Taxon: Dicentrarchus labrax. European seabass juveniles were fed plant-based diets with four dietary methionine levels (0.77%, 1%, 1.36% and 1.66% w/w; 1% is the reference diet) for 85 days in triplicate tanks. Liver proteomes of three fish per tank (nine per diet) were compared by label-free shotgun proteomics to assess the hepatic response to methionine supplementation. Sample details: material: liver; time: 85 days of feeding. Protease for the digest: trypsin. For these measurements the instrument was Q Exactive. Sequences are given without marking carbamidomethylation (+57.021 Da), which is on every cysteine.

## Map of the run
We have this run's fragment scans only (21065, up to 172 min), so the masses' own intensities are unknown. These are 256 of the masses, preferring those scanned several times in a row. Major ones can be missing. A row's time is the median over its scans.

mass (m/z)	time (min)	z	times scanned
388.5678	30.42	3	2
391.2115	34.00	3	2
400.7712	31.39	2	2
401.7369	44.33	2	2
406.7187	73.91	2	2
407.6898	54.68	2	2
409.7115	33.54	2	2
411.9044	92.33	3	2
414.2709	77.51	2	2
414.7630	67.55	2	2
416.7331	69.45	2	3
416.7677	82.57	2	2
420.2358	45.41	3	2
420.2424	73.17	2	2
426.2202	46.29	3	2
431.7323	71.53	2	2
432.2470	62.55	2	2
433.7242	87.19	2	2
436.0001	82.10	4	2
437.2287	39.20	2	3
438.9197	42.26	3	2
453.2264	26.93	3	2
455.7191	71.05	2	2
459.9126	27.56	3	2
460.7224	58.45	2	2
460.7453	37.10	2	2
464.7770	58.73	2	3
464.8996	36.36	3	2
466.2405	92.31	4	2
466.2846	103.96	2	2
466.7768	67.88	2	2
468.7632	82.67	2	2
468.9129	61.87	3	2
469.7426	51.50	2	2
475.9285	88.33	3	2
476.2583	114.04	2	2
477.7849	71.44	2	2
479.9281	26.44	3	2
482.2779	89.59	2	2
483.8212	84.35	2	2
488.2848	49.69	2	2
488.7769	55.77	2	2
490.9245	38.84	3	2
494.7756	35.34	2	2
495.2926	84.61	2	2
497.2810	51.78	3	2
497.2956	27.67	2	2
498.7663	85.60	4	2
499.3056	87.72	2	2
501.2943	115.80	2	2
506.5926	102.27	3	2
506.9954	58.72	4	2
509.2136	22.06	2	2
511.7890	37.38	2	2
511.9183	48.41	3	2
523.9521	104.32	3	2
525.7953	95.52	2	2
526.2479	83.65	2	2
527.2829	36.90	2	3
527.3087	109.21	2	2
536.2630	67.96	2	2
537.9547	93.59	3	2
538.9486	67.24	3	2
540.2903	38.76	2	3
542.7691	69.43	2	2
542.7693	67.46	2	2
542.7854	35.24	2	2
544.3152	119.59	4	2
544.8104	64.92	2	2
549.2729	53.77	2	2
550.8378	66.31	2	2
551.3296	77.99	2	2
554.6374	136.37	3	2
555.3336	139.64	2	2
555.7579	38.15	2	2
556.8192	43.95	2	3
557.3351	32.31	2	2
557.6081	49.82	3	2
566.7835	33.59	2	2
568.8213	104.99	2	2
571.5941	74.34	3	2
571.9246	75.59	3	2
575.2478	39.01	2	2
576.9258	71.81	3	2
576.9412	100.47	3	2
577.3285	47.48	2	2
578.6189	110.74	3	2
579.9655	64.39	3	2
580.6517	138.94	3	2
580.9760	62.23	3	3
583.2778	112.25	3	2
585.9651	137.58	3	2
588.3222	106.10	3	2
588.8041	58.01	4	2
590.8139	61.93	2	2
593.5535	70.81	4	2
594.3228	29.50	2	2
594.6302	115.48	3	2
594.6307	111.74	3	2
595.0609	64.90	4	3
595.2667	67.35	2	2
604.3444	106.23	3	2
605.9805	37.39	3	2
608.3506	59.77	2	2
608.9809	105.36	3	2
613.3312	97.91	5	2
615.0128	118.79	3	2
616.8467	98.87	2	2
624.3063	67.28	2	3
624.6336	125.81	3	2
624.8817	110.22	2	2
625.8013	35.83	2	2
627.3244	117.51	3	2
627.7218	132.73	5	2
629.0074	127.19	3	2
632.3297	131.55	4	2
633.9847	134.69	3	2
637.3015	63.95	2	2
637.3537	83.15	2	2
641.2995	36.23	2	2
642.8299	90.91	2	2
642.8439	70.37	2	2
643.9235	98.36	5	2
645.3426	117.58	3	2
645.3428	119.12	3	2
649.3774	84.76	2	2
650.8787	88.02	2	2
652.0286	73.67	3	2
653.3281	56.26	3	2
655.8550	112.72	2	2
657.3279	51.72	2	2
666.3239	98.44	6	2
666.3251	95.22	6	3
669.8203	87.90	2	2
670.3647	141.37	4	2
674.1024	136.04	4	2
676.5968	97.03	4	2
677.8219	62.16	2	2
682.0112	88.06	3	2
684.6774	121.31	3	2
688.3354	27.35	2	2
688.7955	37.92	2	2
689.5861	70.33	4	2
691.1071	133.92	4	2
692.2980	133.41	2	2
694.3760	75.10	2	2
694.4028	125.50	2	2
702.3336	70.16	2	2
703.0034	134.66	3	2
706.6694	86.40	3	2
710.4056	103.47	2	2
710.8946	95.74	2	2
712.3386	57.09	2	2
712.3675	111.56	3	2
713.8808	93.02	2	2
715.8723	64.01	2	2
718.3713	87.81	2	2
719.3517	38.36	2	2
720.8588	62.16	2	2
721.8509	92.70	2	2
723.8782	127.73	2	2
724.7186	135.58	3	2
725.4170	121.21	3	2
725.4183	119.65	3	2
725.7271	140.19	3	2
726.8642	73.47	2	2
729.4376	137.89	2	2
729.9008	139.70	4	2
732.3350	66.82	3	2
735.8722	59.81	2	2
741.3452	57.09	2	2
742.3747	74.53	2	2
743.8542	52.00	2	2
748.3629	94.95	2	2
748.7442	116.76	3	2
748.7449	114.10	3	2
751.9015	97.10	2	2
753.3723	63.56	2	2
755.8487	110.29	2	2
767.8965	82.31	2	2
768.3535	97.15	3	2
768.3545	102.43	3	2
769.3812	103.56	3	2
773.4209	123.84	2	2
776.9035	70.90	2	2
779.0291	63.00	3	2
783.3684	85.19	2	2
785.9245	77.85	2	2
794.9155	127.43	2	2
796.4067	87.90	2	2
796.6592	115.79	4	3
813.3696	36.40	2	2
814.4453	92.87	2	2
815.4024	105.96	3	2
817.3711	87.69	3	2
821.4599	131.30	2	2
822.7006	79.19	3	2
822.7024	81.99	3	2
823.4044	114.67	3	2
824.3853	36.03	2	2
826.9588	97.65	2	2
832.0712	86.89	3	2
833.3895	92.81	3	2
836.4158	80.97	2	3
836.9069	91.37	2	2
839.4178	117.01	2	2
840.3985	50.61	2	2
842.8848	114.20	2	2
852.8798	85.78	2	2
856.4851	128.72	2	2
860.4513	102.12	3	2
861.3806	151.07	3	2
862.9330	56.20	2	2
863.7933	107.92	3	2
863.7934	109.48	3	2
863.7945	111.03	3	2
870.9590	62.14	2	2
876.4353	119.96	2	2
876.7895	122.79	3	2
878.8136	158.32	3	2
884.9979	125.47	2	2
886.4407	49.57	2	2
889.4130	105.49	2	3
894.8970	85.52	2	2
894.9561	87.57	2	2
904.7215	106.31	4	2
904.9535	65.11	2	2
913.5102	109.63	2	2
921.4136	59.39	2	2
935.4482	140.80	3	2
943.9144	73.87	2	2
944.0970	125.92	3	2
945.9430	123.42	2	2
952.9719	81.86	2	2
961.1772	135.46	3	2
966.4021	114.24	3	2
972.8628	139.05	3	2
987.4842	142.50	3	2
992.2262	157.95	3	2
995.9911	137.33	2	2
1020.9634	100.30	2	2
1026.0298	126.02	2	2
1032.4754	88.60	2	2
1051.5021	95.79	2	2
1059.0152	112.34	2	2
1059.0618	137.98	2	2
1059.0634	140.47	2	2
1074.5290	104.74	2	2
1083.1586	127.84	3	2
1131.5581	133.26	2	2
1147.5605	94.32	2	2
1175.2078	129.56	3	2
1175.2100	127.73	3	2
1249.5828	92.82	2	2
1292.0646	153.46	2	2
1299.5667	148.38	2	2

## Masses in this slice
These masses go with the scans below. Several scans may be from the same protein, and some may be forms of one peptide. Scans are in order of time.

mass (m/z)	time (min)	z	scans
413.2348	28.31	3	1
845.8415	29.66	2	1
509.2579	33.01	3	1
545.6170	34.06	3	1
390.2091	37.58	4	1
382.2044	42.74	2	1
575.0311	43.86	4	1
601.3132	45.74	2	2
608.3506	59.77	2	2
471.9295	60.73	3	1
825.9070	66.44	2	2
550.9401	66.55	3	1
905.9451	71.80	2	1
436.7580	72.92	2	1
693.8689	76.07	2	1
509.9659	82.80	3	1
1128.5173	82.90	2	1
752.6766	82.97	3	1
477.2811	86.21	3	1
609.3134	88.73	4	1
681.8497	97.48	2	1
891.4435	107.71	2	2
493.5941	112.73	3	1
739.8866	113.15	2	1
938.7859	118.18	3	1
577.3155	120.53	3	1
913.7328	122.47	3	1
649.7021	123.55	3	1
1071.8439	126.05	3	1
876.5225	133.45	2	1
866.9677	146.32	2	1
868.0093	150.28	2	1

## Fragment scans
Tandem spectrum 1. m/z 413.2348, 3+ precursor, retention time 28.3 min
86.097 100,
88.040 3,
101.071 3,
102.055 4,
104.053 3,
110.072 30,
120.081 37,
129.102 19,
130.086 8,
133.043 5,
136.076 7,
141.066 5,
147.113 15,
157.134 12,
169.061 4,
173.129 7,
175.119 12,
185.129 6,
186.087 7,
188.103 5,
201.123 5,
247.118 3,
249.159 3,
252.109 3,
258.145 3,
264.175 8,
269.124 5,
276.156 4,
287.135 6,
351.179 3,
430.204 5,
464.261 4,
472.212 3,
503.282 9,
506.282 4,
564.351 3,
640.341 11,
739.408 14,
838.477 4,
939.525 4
Top candidate: IANTVVHNLEK (99%)
Fragment ions: 86.097 imm. L/I; 102.055 imm. E; 110.072 imm. H; 129.102 y1-H2O; 130.086 y1-NH3; 147.113 y1; 157.134 a2; 173.129 internal TV-CO; 185.129 b2; 186.087 internal AN; 201.123 internal TV; 252.109 internal HN; 258.145 y2-H2O; 269.124 internal ANT-H2O; 276.156 y2; 287.135 internal ANT; 351.179 internal VHN; 464.261 internal VHNL; 503.282 y4; 640.341 y5; 739.408 y6; 838.477 y7; 939.525 y8

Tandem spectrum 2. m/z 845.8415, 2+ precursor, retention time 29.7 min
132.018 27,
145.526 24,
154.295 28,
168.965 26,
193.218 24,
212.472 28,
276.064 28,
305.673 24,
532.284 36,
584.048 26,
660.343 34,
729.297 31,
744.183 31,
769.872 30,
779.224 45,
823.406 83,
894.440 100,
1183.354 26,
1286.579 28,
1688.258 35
Top candidate: EDCDNYAYQTQQR (90%)
Fragment ions: 276.064 internal DC; 532.284 y4; 660.343 y5; 779.224 b6-H2O; 823.406 y6; 894.440 y7; 1286.579 y10

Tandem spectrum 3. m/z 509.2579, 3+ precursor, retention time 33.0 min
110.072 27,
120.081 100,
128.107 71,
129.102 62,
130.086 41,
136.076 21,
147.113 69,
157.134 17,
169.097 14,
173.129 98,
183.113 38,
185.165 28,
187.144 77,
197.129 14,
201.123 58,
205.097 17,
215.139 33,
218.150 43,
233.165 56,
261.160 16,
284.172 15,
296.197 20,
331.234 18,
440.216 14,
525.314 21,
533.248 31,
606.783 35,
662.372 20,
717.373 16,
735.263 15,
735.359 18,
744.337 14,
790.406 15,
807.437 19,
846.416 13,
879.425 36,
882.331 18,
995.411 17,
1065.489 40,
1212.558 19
Top candidate: VTLFGEGCHGHLAK (99%)
Fragment ions: 110.072 imm. H; 120.081 imm. F; 129.102 y1-H2O; 130.086 y1-NH3; 147.113 y1; 173.129 a2; 183.113 b2-H2O; 187.144 internal TL-CO; 197.129 internal TL-H2O; 201.123 b2; 205.097 internal FG; 215.139 internal TL; 218.150 y2; 233.165 internal LF-CO; 261.160 internal LF; 296.197 b3-H2O; 331.234 y3; 440.216 y8^2; 525.314 y5; 533.248 y10^2; 606.783 y11^2; 662.372 y6; 879.425 y8; 1065.489 y10; 1212.558 y11

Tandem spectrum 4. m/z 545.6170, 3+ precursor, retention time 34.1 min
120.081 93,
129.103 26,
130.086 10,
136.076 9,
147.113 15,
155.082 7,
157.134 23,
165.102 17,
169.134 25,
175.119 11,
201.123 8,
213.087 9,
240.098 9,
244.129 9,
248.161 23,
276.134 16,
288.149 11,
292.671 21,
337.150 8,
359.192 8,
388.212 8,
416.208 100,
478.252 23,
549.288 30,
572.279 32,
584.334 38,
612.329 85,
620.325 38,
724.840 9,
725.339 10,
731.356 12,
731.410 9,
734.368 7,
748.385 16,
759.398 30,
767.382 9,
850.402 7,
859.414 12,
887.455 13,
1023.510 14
Top candidate: RMQPVFQQAATETK (99%)
Fragment ions: 120.081 imm. F; 129.103 y1-H2O; 130.086 y1-NH3; 147.113 y1; 244.129 internal AAT; 248.161 y2; 276.134 internal FQ; 288.149 b2; 359.192 y3-H2O; 388.212 a3; 416.208 b3; 478.252 y4; 549.288 y5; 584.334 a5; 612.329 b5; 620.325 y6; 731.356 y7-NH3; 748.385 y7; 759.398 b6; 859.414 y8-NH3; 887.455 b7; 1023.510 y9

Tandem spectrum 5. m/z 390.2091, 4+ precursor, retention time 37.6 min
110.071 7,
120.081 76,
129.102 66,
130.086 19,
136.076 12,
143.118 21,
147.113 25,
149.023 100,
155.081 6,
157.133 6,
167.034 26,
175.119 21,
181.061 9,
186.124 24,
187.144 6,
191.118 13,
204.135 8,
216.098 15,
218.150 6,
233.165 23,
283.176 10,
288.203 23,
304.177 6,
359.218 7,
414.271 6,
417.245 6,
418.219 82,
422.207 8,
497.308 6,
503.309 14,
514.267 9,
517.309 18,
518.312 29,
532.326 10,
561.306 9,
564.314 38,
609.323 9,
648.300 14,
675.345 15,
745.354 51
Top candidate: RFNLPGKPPESMGK (99%)
Fragment ions: 120.081 imm. F; 129.102 y1-H2O; 130.086 y1-NH3; 147.113 y1; 186.124 y2-H2O; 204.135 y2; 283.176 internal PGK; 304.177 b2; 418.219 b3; 422.207 y4; 514.267 y10^2; 648.300 y6; 745.354 y7

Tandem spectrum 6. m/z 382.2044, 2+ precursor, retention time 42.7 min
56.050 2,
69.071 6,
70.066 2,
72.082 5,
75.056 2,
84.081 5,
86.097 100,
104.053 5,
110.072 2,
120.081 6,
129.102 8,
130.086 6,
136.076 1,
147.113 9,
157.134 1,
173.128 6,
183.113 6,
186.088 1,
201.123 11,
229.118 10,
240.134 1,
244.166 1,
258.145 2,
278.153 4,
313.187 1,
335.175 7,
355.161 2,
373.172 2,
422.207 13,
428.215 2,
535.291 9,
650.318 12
Top candidate: IDISGMK (99%)
Fragment ions: 84.081 imm. K-NH3; 86.097 imm. L/I; 104.053 imm. M; 129.102 y1-H2O; 130.086 y1-NH3; 147.113 y1; 201.123 a2; 229.118 b2; 240.134 internal ISG-H2O; 258.145 internal ISG; 278.153 y2; 335.175 y3; 373.172 internal DISG; 422.207 y4; 535.291 y5; 650.318 y6

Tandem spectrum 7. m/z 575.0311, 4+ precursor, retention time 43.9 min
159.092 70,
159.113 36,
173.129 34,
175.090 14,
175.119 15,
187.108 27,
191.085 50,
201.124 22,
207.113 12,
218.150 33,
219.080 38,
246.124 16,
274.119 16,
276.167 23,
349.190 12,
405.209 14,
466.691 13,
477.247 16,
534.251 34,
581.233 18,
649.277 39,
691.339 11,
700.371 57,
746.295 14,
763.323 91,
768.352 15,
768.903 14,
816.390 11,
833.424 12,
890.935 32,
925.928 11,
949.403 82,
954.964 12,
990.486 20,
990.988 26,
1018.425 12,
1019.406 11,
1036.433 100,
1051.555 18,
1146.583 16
Top candidate: VSMAQDEHPRPQTTLEQMAK (99%)
Fragment ions: 159.113 a2; 187.108 b2; 201.124 y2-NH3; 218.150 y2; 349.190 y3; 477.247 y4; 700.371 y12^2; 768.903 y13^2; 833.424 y14^2; 890.935 y15^2; 954.964 y16^2; 990.486 y17^2; 990.988 y17^2+i; 1146.583 y10

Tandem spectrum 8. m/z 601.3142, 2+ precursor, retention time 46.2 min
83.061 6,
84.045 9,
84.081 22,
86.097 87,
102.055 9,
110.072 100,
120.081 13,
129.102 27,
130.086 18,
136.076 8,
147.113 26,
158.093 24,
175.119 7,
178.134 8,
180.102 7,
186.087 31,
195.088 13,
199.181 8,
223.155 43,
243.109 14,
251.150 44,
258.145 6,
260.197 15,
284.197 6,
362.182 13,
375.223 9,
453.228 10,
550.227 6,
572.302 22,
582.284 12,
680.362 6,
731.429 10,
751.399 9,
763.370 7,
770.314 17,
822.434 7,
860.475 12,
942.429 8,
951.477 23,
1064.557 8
Top candidate: HLEAAGFSELK (99%)
Fragment ions: 84.045 imm. E-H2O; 84.081 imm. K-NH3; 86.097 imm. L/I; 102.055 imm. E; 110.072 imm. H; 120.081 imm. F; 129.102 y1-H2O; 130.086 y1-NH3; 147.113 y1; 223.155 a2; 251.150 b2; 260.197 y2; 362.182 b3-H2O; 680.362 y6; 751.399 y7; 822.434 y8; 942.429 b9; 951.477 y9; 1064.557 y10

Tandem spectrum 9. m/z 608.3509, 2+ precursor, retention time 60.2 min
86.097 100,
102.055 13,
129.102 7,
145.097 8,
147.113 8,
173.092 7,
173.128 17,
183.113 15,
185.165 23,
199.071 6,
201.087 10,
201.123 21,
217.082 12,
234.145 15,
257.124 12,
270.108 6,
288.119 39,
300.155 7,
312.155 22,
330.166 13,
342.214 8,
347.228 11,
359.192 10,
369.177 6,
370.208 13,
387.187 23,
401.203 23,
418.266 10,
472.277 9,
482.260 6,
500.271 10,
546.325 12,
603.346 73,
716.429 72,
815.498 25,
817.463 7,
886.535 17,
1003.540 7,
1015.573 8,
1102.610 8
Top candidate: ISEAVIGGAALSK (99%)
Fragment ions: 86.097 imm. L/I; 102.055 imm. E; 129.102 y1-H2O; 147.113 y1; 173.092 internal EA-CO; 173.128 a2; 183.113 b2-H2O; 199.071 internal SE-H2O; 201.087 internal EA; 201.123 b2; 217.082 internal SE; 234.145 y2; 257.124 internal GGAA; 270.108 internal SEA-H2O; 288.119 internal SEA; 300.155 internal EAV; 312.155 b3-H2O; 330.166 b3; 347.228 y3; 387.187 internal SEAV; 401.203 b4; 418.266 y4; 472.277 y5-NH3; 482.260 b5-H2O; 500.271 b5; 546.325 y6; 603.346 y7; 716.429 y8; 815.498 y9; 886.535 y10; 1015.573 y11; 1102.610 y12

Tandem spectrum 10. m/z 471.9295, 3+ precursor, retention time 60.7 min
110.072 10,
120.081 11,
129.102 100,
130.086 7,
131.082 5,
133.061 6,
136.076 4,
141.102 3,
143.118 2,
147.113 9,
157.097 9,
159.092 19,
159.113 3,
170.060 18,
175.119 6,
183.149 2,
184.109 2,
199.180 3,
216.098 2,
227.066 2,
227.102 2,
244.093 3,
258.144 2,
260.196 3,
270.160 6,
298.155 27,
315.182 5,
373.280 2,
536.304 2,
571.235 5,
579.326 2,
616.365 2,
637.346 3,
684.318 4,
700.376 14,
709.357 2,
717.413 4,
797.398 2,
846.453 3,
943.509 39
Top candidate: GVWKPETNELLK (99%)
Fragment ions: 129.102 a2; 130.086 y1-NH3; 147.113 y1; 157.097 b2; 159.092 imm. W; 216.098 internal TN; 227.102 internal PE; 244.093 internal NE; 260.196 y2; 315.182 a3; 373.280 y3; 536.304 y9^2; 571.235 internal PETNE; 616.365 y5; 684.318 internal PETNEL; 717.413 y6; 846.453 y7; 943.509 y8

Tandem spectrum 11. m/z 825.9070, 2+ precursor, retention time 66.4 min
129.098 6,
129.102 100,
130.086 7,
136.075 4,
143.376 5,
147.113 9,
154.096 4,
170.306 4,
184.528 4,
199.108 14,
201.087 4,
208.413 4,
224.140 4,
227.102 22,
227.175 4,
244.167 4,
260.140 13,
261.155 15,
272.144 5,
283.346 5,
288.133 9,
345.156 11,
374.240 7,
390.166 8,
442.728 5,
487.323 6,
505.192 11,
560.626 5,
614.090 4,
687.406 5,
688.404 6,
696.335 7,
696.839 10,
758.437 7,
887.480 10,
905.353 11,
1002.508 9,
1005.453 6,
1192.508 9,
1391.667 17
Top candidate: MKPEYDEAAEILNK (99%)
Fragment ions: 129.102 y1-H2O; 130.086 y1-NH3; 136.075 imm. Y; 147.113 y1; 260.140 b2; 261.155 y2; 374.240 y3; 390.166 internal PEY; 487.323 y4; 505.192 internal PEYD; 687.406 y6; 696.335 y12^2; 696.839 y12^2+i; 758.437 y7; 887.480 y8; 1002.508 y9; 1391.667 y12

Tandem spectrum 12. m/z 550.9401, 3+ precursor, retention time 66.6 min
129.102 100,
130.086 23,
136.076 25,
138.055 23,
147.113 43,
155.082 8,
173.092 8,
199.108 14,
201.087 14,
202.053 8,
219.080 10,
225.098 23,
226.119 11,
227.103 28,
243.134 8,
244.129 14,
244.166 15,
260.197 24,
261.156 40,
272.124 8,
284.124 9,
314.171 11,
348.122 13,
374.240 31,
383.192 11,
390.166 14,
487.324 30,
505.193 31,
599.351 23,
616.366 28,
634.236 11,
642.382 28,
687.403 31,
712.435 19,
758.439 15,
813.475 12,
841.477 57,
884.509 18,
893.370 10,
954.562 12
Same neutral mass as scan 11, in a different charge state and at about the same time. Shared peaks include that scan's y1, y2, y3, y4, y6 and y7.
Top candidate: MKPEYDEAAEILNK (99%)
Fragment ions: 129.102 y1-H2O; 130.086 y1-NH3; 136.076 imm. Y; 147.113 y1; 244.129 y2-NH3; 244.166 y4^2; 261.156 y2; 272.124 internal EAA; 314.171 internal AEI; 374.240 y3; 390.166 internal PEY; 487.324 y4; 505.193 internal PEYD; 616.366 y5; 634.236 internal PEYDE; 687.403 y6; 758.439 y7; 893.370 b7

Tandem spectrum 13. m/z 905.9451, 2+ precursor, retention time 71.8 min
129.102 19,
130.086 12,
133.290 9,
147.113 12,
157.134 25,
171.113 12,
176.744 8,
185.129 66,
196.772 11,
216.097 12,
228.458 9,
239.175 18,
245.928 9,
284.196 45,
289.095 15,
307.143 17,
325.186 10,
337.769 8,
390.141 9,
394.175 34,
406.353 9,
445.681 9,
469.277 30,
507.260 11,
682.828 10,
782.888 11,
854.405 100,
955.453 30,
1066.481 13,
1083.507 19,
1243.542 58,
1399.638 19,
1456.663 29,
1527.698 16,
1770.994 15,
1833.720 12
Top candidate: no reliable match

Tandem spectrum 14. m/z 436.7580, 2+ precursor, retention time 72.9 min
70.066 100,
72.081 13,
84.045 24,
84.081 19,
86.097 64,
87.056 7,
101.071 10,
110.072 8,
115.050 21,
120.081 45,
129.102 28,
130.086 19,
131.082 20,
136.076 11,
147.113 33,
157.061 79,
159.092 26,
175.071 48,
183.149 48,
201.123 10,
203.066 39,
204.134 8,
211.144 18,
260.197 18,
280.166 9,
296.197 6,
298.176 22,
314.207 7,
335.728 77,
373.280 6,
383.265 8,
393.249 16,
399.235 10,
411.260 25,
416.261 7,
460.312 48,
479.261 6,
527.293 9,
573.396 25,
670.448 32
Top candidate: SDPISLLK (99%)
Fragment ions: 70.066 imm. P; 84.081 imm. K-NH3; 86.097 imm. L/I; 129.102 y1-H2O; 130.086 y1-NH3; 147.113 y1; 175.071 a2; 183.149 internal PI-CO; 201.123 internal IS; 203.066 b2; 211.144 internal PI; 260.197 y2; 280.166 internal PIS-H2O; 296.197 internal ISL-H2O; 298.176 internal PIS; 314.207 internal ISL; 335.728 y6^2; 373.280 y3; 411.260 internal PISL; 460.312 y4; 573.396 y5; 670.448 y6

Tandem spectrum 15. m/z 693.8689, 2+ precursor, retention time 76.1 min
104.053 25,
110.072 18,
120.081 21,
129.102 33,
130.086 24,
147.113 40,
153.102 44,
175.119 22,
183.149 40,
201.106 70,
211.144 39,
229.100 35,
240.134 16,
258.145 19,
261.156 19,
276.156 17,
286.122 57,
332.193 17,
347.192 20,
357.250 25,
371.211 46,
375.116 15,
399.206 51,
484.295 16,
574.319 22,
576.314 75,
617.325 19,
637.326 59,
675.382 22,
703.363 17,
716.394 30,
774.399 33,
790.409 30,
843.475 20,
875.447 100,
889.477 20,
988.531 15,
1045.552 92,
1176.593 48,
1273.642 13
Top candidate: IPMGITAENLAEK (99%)
Fragment ions: 104.053 imm. M; 129.102 y1-H2O; 130.086 y1-NH3; 147.113 y1; 183.149 a2; 201.106 internal PM-CO; 211.144 b2; 229.100 internal PM; 258.145 y2-H2O; 276.156 y2; 286.122 internal PMG; 347.192 y3; 371.211 a4; 399.206 b4; 574.319 y5; 637.326 y12^2; 703.363 y6; 774.399 y7; 875.447 y8; 988.531 y9; 1045.552 y10; 1176.593 y11; 1273.642 y12

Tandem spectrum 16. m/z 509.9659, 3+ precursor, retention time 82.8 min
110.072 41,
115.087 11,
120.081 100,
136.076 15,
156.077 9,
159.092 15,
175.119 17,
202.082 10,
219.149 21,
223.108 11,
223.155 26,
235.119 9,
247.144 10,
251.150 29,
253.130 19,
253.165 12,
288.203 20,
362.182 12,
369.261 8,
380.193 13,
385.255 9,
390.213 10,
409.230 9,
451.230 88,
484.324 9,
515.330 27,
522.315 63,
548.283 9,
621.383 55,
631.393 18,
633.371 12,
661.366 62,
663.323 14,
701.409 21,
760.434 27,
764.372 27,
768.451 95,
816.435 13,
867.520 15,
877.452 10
Top candidate: HIEAPLVFVIRPH (99%)
Fragment ions: 110.072 imm. H; 120.081 imm. F; 156.077 y1; 219.149 internal VF-CO; 223.155 a2; 235.119 y2-H2O; 247.144 internal VF; 251.150 b2; 253.130 y2; 362.182 b3-H2O; 369.261 internal VIR; 380.193 b3; 409.230 y3; 451.230 b4; 522.315 y4; 548.283 b5; 621.383 y5; 633.371 a6; 661.366 b6; 760.434 b7; 768.451 y6; 867.520 y7

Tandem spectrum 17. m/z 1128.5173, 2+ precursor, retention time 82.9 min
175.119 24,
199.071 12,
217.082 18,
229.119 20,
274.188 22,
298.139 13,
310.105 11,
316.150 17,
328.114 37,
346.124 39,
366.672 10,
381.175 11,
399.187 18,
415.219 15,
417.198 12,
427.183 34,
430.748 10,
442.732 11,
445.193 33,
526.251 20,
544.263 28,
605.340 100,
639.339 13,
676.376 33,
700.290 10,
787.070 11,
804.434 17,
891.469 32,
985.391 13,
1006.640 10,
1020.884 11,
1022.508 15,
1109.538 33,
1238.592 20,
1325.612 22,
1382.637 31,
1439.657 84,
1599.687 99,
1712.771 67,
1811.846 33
Top candidate: ESEVVLCGGSESMSQAPYAVR (99%)
Fragment ions: 175.119 y1; 199.071 b2-H2O; 217.082 b2; 229.119 internal EV; 274.188 y2; 298.139 internal SEV-H2O; 316.150 internal SEV; 328.114 b3-H2O; 346.124 b3; 415.219 internal SEVV; 417.198 a4; 427.183 b4-H2O; 445.193 b4; 526.251 b5-H2O; 544.263 b5; 605.340 y5; 639.339 b6-H2O; 676.376 y6; 804.434 y7; 891.469 y8; 1022.508 y9; 1109.538 y10; 1238.592 y11; 1325.612 y12; 1382.637 y13; 1439.657 y14; 1599.687 y15; 1712.771 y16; 1811.846 y17

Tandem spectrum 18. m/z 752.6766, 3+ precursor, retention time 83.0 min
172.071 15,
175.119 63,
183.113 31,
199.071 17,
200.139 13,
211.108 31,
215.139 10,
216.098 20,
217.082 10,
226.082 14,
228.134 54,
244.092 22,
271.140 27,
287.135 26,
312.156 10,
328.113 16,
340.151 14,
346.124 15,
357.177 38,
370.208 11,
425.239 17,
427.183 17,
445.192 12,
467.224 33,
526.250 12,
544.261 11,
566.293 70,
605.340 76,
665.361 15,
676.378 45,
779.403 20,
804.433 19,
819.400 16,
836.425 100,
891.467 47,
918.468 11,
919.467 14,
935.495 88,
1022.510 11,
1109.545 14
Same neutral mass as scan 17, in a different charge state and at about the same time. The peaks in common include that scan's b5, y1, y5, y6, y7, y8, y9 and y10.
Top candidate: ESEVVLCGGSESMSQAPYAVR (90%)
Fragment ions: 175.119 y1; 199.071 b2-H2O; 217.082 b2; 287.135 internal SQA; 328.113 b3-H2O; 346.124 b3; 427.183 b4-H2O; 445.192 b4; 526.250 b5-H2O; 544.261 b5; 605.340 y5; 676.378 y6; 804.433 y7; 891.467 y8; 1022.510 y9; 1109.545 y10

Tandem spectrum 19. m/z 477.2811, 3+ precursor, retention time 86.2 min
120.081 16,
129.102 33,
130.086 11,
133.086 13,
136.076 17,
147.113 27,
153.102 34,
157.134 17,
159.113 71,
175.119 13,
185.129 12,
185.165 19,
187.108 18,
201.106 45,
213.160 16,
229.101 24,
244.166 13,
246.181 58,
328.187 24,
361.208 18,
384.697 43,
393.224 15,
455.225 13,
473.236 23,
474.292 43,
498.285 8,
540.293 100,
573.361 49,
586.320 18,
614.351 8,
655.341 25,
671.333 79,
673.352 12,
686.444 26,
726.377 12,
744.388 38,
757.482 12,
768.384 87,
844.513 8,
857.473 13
Top candidate: KGAESLSALVLDVK (99%)
Fragment ions: 120.081 b3-H2O^2; 129.102 y1-H2O; 130.086 y1-NH3; 147.113 y1; 246.181 y2; 328.187 internal VLD; 361.208 y3; 455.225 b5-H2O; 473.236 b5; 474.292 y4; 573.361 y5; 586.320 b6; 614.351 y12-NH3^2; 655.341 b7-H2O; 673.352 b7; 686.444 y6; 726.377 b8-H2O; 744.388 b8; 757.482 y7; 844.513 y8; 857.473 b9
Probably co-isolated: SVPMFFAR, charge 2, m/z 477.75; its peaks: 175.119 y1; 187.108 b2; 393.224 y3; 540.293 y4; 671.333 y5; 768.384 y6

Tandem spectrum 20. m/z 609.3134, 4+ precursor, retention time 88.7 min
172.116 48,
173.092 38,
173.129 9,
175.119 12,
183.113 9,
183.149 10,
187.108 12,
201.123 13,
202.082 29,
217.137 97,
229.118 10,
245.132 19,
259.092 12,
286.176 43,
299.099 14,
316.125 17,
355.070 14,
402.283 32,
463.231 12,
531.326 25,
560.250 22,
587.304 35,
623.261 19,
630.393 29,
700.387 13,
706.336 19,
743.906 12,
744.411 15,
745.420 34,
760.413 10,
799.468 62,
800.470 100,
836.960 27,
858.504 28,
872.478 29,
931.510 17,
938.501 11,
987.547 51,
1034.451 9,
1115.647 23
Top candidate: MLSNNMASVEELKEIDVEVRK (99%)
Fragment ions: 173.129 internal LS-CO; 183.113 internal LS-H2O; 187.108 internal SV; 201.123 internal LS; 202.082 internal SN; 217.137 a2; 229.118 internal VE; 245.132 b2; 259.092 internal EE; 316.125 internal SNN; 402.283 y3; 531.326 y4; 560.250 b5; 630.393 y5; 743.906 y12^2; 744.411 y12^2+i; 745.420 y6; 836.960 y14^2; 858.504 y7; 872.478 y15^2; 987.547 y8; 1115.647 y9

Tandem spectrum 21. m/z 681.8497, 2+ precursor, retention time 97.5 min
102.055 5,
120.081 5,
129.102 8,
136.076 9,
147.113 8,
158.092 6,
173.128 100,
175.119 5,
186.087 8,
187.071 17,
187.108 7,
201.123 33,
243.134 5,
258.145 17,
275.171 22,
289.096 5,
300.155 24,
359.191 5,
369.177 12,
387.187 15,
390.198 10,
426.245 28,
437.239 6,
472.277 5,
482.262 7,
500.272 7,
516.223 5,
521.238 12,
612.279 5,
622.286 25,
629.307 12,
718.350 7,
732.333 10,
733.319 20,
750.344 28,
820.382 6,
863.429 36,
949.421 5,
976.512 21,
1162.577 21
Top candidate: SLGEQKEALMEK (50%); or anything else (50%)
Fragment ions: 102.055 imm. E; 129.102 y1-H2O; 147.113 y1; 173.128 a2; 201.123 b2; 258.145 b3; 300.155 internal LGE; 359.191 a4; 369.177 b4-H2O; 387.187 b4; 976.512 y8; 1162.577 y10

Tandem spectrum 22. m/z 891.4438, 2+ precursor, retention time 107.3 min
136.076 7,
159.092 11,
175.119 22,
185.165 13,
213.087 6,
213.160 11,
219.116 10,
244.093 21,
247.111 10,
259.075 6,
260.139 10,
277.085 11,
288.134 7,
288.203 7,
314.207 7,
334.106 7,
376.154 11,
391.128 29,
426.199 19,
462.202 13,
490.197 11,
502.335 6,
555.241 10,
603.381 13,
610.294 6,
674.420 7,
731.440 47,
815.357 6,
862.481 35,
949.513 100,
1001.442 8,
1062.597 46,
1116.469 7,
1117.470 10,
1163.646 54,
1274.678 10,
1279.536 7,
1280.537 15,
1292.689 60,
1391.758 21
Top candidate: no reliable match

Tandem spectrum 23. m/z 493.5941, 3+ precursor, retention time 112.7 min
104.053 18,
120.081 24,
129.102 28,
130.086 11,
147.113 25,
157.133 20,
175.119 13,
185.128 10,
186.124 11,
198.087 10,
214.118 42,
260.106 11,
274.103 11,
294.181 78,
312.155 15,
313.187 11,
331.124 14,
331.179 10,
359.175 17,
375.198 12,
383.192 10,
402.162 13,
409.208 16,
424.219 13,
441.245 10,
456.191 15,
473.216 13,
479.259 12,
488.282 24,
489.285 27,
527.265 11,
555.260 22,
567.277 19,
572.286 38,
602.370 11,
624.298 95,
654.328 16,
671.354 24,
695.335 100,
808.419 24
Top candidate: VNVAGMVLAGSADFK (99%)
Fragment ions: 104.053 imm. M; 120.081 imm. F; 129.102 y1-H2O; 130.086 y1-NH3; 147.113 y1; 157.133 internal LA-CO; 185.128 internal LA; 186.124 a2; 214.118 b2; 260.106 internal AGM; 274.103 internal SAD; 294.181 y2; 313.187 b3; 331.124 internal GSAD; 359.175 internal VAGM; 409.208 y3; 424.219 b5-NH3; 441.245 b5; 555.260 b6-NH3; 567.277 y5; 572.286 b6; 624.298 y6; 654.328 b7-NH3; 671.354 b7; 695.335 y7; 808.419 y8

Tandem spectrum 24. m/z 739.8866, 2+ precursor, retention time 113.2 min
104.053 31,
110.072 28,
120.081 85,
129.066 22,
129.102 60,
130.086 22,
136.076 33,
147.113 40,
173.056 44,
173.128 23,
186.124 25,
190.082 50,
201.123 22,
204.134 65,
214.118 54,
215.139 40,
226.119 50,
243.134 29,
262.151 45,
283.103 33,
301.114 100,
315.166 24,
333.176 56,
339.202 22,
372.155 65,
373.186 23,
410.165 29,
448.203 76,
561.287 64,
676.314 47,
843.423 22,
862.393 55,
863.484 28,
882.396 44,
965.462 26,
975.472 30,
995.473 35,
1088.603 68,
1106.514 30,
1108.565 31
Top candidate: VNVAGMVLAGSADFK (60%); or anything else (40%)
Fragment ions: 104.053 imm. M; 120.081 imm. F; 129.102 y1-H2O; 130.086 y1-NH3; 147.113 y1; 186.124 a2; 214.118 b2

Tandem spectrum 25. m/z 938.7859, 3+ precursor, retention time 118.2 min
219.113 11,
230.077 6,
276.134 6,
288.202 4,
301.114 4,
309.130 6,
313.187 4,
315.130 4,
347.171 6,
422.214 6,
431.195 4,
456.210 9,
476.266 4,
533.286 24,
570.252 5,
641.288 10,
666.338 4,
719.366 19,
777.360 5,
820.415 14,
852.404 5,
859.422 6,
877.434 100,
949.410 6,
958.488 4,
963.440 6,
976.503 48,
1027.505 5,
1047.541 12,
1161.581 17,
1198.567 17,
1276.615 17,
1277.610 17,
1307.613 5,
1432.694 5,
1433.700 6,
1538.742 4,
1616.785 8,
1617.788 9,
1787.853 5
Top candidate: AFQGEMIIHGNPSGVDNAVGTWGGMLR (99%)
Fragment ions: 219.113 b2; 230.077 internal DN; 276.134 internal FQ; 288.202 y2; 301.114 internal DNA; 309.130 internal HGN; 315.130 internal QGE; 347.171 b3; 422.214 internal IHGN; 431.195 internal GEMI; 456.210 internal PSGVD; 476.266 y4; 533.286 y5; 570.252 internal PSGVDN; 719.366 y6; 777.360 b7; 820.415 y7; 859.422 y8-H2O; 877.434 y8; 958.488 y9-H2O; 976.503 y9; 1027.505 b9; 1047.541 y10; 1161.581 y11; 1198.567 b11; 1276.615 y12; 1277.610 b12-H2O; 1432.694 y14; 1433.700 y14+i; 1538.742 b15; 1616.785 y16; 1617.788 y16+i; 1787.853 y18

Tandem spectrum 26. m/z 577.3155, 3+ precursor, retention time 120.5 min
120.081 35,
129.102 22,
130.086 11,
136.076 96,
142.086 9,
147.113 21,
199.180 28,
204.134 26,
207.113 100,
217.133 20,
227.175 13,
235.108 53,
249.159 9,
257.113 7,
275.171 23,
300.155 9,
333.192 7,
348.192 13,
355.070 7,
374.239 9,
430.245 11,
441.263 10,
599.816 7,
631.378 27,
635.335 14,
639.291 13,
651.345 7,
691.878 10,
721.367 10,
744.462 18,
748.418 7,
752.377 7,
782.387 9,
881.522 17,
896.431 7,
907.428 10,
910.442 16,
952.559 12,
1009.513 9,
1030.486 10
Top candidate: AYLLADMAHISGLVAGK (99%)
Fragment ions: 129.102 y1-H2O; 130.086 y1-NH3; 136.076 imm. Y; 147.113 y1; 199.180 internal LL-CO; 204.134 y2; 207.113 a2; 227.175 internal LL; 235.108 b2; 275.171 y3; 300.155 internal LAD; 348.192 b3; 374.239 y4; 441.263 y9^2; 599.816 y12^2; 631.378 y7; 635.335 y13^2; 691.878 y14^2; 744.462 y8; 748.418 y15^2; 881.522 y9; 952.559 y10

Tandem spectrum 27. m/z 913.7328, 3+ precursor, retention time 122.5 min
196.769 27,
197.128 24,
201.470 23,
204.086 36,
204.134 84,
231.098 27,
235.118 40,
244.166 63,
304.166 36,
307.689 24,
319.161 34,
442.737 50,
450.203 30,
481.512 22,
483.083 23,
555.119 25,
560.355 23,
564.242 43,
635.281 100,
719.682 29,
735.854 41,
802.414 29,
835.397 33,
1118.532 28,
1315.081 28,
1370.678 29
Top candidate: FGVAQIGEFYGATECNCSIANMDGK (90%)
Fragment ions: 204.134 y2; 231.098 internal TE; 304.166 b3; 319.161 y3; 450.203 y4; 564.242 y5; 635.281 y6; 802.414 b8; 835.397 y8

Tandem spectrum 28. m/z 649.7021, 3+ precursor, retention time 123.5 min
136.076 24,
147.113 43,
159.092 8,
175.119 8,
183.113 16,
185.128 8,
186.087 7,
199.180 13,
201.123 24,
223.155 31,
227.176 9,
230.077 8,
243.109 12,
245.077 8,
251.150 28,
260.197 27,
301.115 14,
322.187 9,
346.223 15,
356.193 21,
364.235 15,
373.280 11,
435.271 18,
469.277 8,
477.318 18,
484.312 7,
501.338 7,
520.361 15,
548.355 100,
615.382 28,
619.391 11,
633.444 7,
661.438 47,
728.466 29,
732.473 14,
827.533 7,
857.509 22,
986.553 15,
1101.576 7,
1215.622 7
Top candidate: HILLAIANDEELNQLLK (99%)
Fragment ions: 147.113 y1; 185.128 internal LA; 186.087 internal AN; 199.180 internal IL-CO; 223.155 a2; 227.176 internal IL; 230.077 internal ND; 243.109 internal NQ; 245.077 internal DE; 251.150 b2; 260.197 y2; 301.115 internal AND; 346.223 b3-H2O; 356.193 internal LNQ; 364.235 b3; 373.280 y3; 469.277 internal LNQL; 477.318 b4; 484.312 y4-NH3; 501.338 y4; 520.361 a5; 548.355 b5; 615.382 y5; 633.444 a6; 661.438 b6; 728.466 y6; 732.473 b7; 857.509 y7; 986.553 y8; 1101.576 y9; 1215.622 y10

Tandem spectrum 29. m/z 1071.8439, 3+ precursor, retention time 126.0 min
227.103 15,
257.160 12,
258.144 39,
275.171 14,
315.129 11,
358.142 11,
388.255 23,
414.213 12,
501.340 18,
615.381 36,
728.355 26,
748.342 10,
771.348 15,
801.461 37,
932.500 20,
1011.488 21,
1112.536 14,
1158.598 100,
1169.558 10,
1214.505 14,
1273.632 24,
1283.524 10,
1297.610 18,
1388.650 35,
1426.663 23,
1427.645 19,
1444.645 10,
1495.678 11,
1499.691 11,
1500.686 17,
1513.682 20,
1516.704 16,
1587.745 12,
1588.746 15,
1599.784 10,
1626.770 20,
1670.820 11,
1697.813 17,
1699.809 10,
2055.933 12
Top candidate: IVDEDRPWTGQESLAQDDPEMWNLLQK (99%)
Fragment ions: 227.103 internal PE; 257.160 y2-H2O; 258.144 y2-NH3; 275.171 y2; 315.129 internal GQE; 358.142 internal PEM; 388.255 y3; 414.213 internal WNL; 501.340 y4; 615.381 y5; 728.355 b6; 748.342 b13-H2O^2; 771.348 internal PEMWNL; 801.461 y6; 932.500 y7; 1011.488 b8; 1112.536 b9; 1158.598 y9; 1169.558 b10; 1273.632 y10; 1297.610 b11; 1388.650 y11; 1426.663 b12; 1495.678 b13-H2O; 1499.691 y12-NH3; 1500.686 y12-NH3+i; 1513.682 b13; 1516.704 y12; 1587.745 y13; 1588.746 y13+i; 1626.770 b14; 1697.813 b15; 2055.933 b18

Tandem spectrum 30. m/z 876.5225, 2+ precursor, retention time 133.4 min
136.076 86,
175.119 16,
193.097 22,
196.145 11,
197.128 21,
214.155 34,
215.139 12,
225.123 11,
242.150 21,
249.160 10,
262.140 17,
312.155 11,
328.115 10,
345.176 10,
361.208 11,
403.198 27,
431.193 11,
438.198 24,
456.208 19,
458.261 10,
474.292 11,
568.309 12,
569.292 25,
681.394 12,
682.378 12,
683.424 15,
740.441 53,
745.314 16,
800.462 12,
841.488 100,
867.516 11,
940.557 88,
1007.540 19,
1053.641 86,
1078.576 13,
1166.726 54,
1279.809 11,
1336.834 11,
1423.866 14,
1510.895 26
Top candidate: QLSSGLLLVTGPLALNR (99%)
Fragment ions: 175.119 y1; 214.155 a2; 225.123 b2-NH3; 242.150 b2; 312.155 b3-NH3; 345.176 internal LSSG; 456.208 b5-NH3; 568.309 b6-H2O; 569.292 b6-NH3; 681.394 b7-H2O; 682.378 b7-NH3; 683.424 y6; 740.441 y7; 841.488 y8; 867.516 parent-H2O^2; 940.557 y9; 1053.641 y10; 1166.726 y11; 1279.809 y12; 1336.834 y13; 1423.866 y14; 1510.895 y15

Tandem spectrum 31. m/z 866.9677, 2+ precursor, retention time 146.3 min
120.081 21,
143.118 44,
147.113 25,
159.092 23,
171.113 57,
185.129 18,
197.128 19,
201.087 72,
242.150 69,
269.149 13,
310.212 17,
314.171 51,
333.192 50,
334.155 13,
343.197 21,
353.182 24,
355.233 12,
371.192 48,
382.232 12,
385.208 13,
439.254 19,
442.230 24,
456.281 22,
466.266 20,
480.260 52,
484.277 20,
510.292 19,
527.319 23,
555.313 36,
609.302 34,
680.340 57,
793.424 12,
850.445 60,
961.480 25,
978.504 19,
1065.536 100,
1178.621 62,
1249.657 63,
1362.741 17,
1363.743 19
Top candidate: GLAELALSQGIAEFWK (99%)
Fragment ions: 120.081 imm. F; 143.118 a2; 147.113 y1; 159.092 imm. W; 171.113 b2; 185.129 internal LA; 201.087 internal AE; 242.150 b3; 314.171 internal LAE; 333.192 y2; 334.155 internal FW; 343.197 a4; 353.182 b4-H2O; 371.192 b4; 385.208 internal AELA; 456.281 a5; 466.266 b5-H2O; 480.260 y3; 484.277 b5; 527.319 a6; 555.313 b6; 609.302 y4; 680.340 y5; 793.424 y6; 850.445 y7; 961.480 y8-NH3; 978.504 y8; 1065.536 y9; 1178.621 y10; 1249.657 y11; 1362.741 y12; 1363.743 y12+i

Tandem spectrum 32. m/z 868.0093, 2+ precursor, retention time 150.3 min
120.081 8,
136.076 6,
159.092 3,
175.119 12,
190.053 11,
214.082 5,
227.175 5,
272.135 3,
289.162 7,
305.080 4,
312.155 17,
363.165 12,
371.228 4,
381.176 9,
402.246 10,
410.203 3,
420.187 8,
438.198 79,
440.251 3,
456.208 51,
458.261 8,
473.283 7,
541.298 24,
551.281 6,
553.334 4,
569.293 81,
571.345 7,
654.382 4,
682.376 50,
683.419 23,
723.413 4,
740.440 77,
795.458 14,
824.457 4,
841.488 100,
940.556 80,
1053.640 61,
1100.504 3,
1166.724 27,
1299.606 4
Relative to scan 30, the neutral mass is about 17.03 Da lighter. The peaks in common include that scan's y1, y6, y7, y8, y9, y10 and y11.
Top candidate: (pyro)-QLSSGLLLVTGPLALNR (99%)
Fragment ions: 175.119 y1; 227.175 internal LL; 272.135 y2-NH3; 289.162 y2; 312.155 b3; 371.228 internal SGLL; 381.176 b4-H2O; 402.246 y3; 438.198 b5-H2O; 456.208 b5; 473.283 y4; 541.298 a6; 551.281 b6-H2O; 569.293 b6; 654.382 a7; 682.376 b7; 683.419 y6; 723.413 y7-NH3; 740.440 y7; 795.458 b8; 824.457 y8-NH3; 841.488 y8; 940.556 y9; 1053.640 y10; 1166.724 y11

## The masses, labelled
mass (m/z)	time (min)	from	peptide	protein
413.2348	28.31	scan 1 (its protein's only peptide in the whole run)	IANTVVHNLEK	ppp6r2b (rests on one peptide)
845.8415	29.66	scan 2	EDCDNYAYQTQQR	acaa2
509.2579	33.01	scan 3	VTLFGEGCHGHLAK	etfdh
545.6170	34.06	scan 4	RMQPVFQQAATETK	pdia5
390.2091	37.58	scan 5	RFNLPGKPPESMGK	Rab GDP dissociation inhibitor (A0A8C4NUK5)
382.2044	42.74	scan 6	IDISGMK	Large ribosomal subunit protein eL6 (A0A8C4E4Z1)
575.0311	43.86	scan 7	VSMAQDEHPRPQTTLEQMAK	acaa2
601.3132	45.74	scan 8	HLEAAGFSELK	Methyltransferase type 11 domain-containing protein (A0A8P4K567)
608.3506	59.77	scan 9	ISEAVIGGAALSK	Thymidine phosphorylase (A0A8P4GJB3)
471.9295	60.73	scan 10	GVWKPETNELLK	tmem38b
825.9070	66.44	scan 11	MKPEYDEAAEILNK	pdia5
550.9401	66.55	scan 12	MKPEYDEAAEILNK	pdia5
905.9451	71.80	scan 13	unassigned	-
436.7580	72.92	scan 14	SDPISLLK	pdha1a
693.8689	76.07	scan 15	IPMGITAENLAEK	acaa2
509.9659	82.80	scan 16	HIEAPLVFVIRPH	Methyltransferase type 11 domain-containing protein (A0A8P4K567)
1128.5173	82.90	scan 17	ESEVVLCGGSESMSQAPYAVR	acaa2
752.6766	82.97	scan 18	ESEVVLCGGSESMSQAPYAVR	acaa2
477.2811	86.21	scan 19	KGAESLSALVLDVK	Thymidine phosphorylase (A0A8P4GJB3)
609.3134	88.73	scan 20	MLSNNMASVEELKEIDVEVRK	pdha1a
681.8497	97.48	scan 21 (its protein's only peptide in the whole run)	SLGEQKEALMEK (uncertain)	fmnl1a, if the peptide is right (rests on one peptide)
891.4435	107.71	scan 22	unassigned	-
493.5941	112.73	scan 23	VNVAGMVLAGSADFK	Eukaryotic peptide chain release factor subunit 1 (A0A8C4DWB8)
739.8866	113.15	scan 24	VNVAGMVLAGSADFK (uncertain)	Eukaryotic peptide chain release factor subunit 1 (A0A8C4DWB8), if the peptide is right
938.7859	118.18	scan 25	AFQGEMIIHGNPSGVDNAVGTWGGMLR	mvk
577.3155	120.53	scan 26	AYLLADMAHISGLVAGK	SHMT2
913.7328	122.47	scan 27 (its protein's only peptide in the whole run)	FGVAQIGEFYGATECNCSIANMDGK	Arachidonate--CoA ligase (A0A8C4GS35) (rests on one peptide)
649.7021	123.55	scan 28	HILLAIANDEELNQLLK	MacroH2A.1 histone (A0A8C4ESS2)
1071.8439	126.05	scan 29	IVDEDRPWTGQESLAQDDPEMWNLLQK	SHMT2
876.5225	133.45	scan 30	QLSSGLLLVTGPLALNR	Large ribosomal subunit protein eL6 (A0A8C4E4Z1)
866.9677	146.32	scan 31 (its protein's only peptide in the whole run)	GLAELALSQGIAEFWK	ftcdnl1 (rests on one peptide)
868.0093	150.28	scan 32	(pyro)-QLSSGLLLVTGPLALNR	Large ribosomal subunit protein eL6 (A0A8C4E4Z1)

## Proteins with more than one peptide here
- Scans 2, 7, 15, 17 and 18: 4 peptides of Acetyl-CoA acyltransferase 2 (acaa2, A0A8C4E4R1). These scans cover residues 120-140, 169-181, 187-199 and 225-244 of its 406 residues.
- Scans 4, 11 and 12: 2 peptides of Protein disulfide-isomerase A5 (pdia5, A0A8C4E663). These scans cover residues 195-208 and 319-332 of its 528 residues.
- Scans 6, 30 and 32: 2 peptides of Large ribosomal subunit protein eL6 (A0A8C4E4Z1). These scans cover residues 129-145 and 163-169 of its 250 residues.
- Scans 8 and 16: 2 peptides of Methyltransferase type 11 domain-containing protein (A0A8P4K567). These scans cover residues 244-254 and 257-269 of its 276 residues.
- Scans 9 and 19: 2 peptides of Thymidine phosphorylase (A0A8P4GJB3). These scans cover residues 189-202 and 297-309 of its 449 residues.
- Scans 14 and 20: 2 peptides of Pyruvate dehydrogenase E1 component subunit alpha (pdha1a, A0A8C4E3L1). These scans cover residues 314-321 and 324-344 of its 390 residues.
- Scans 26 and 29: 2 peptides of Serine hydroxymethyltransferase (SHMT2, E6ZF77). These scans cover residues 46-72 and 256-272 of its 513 residues.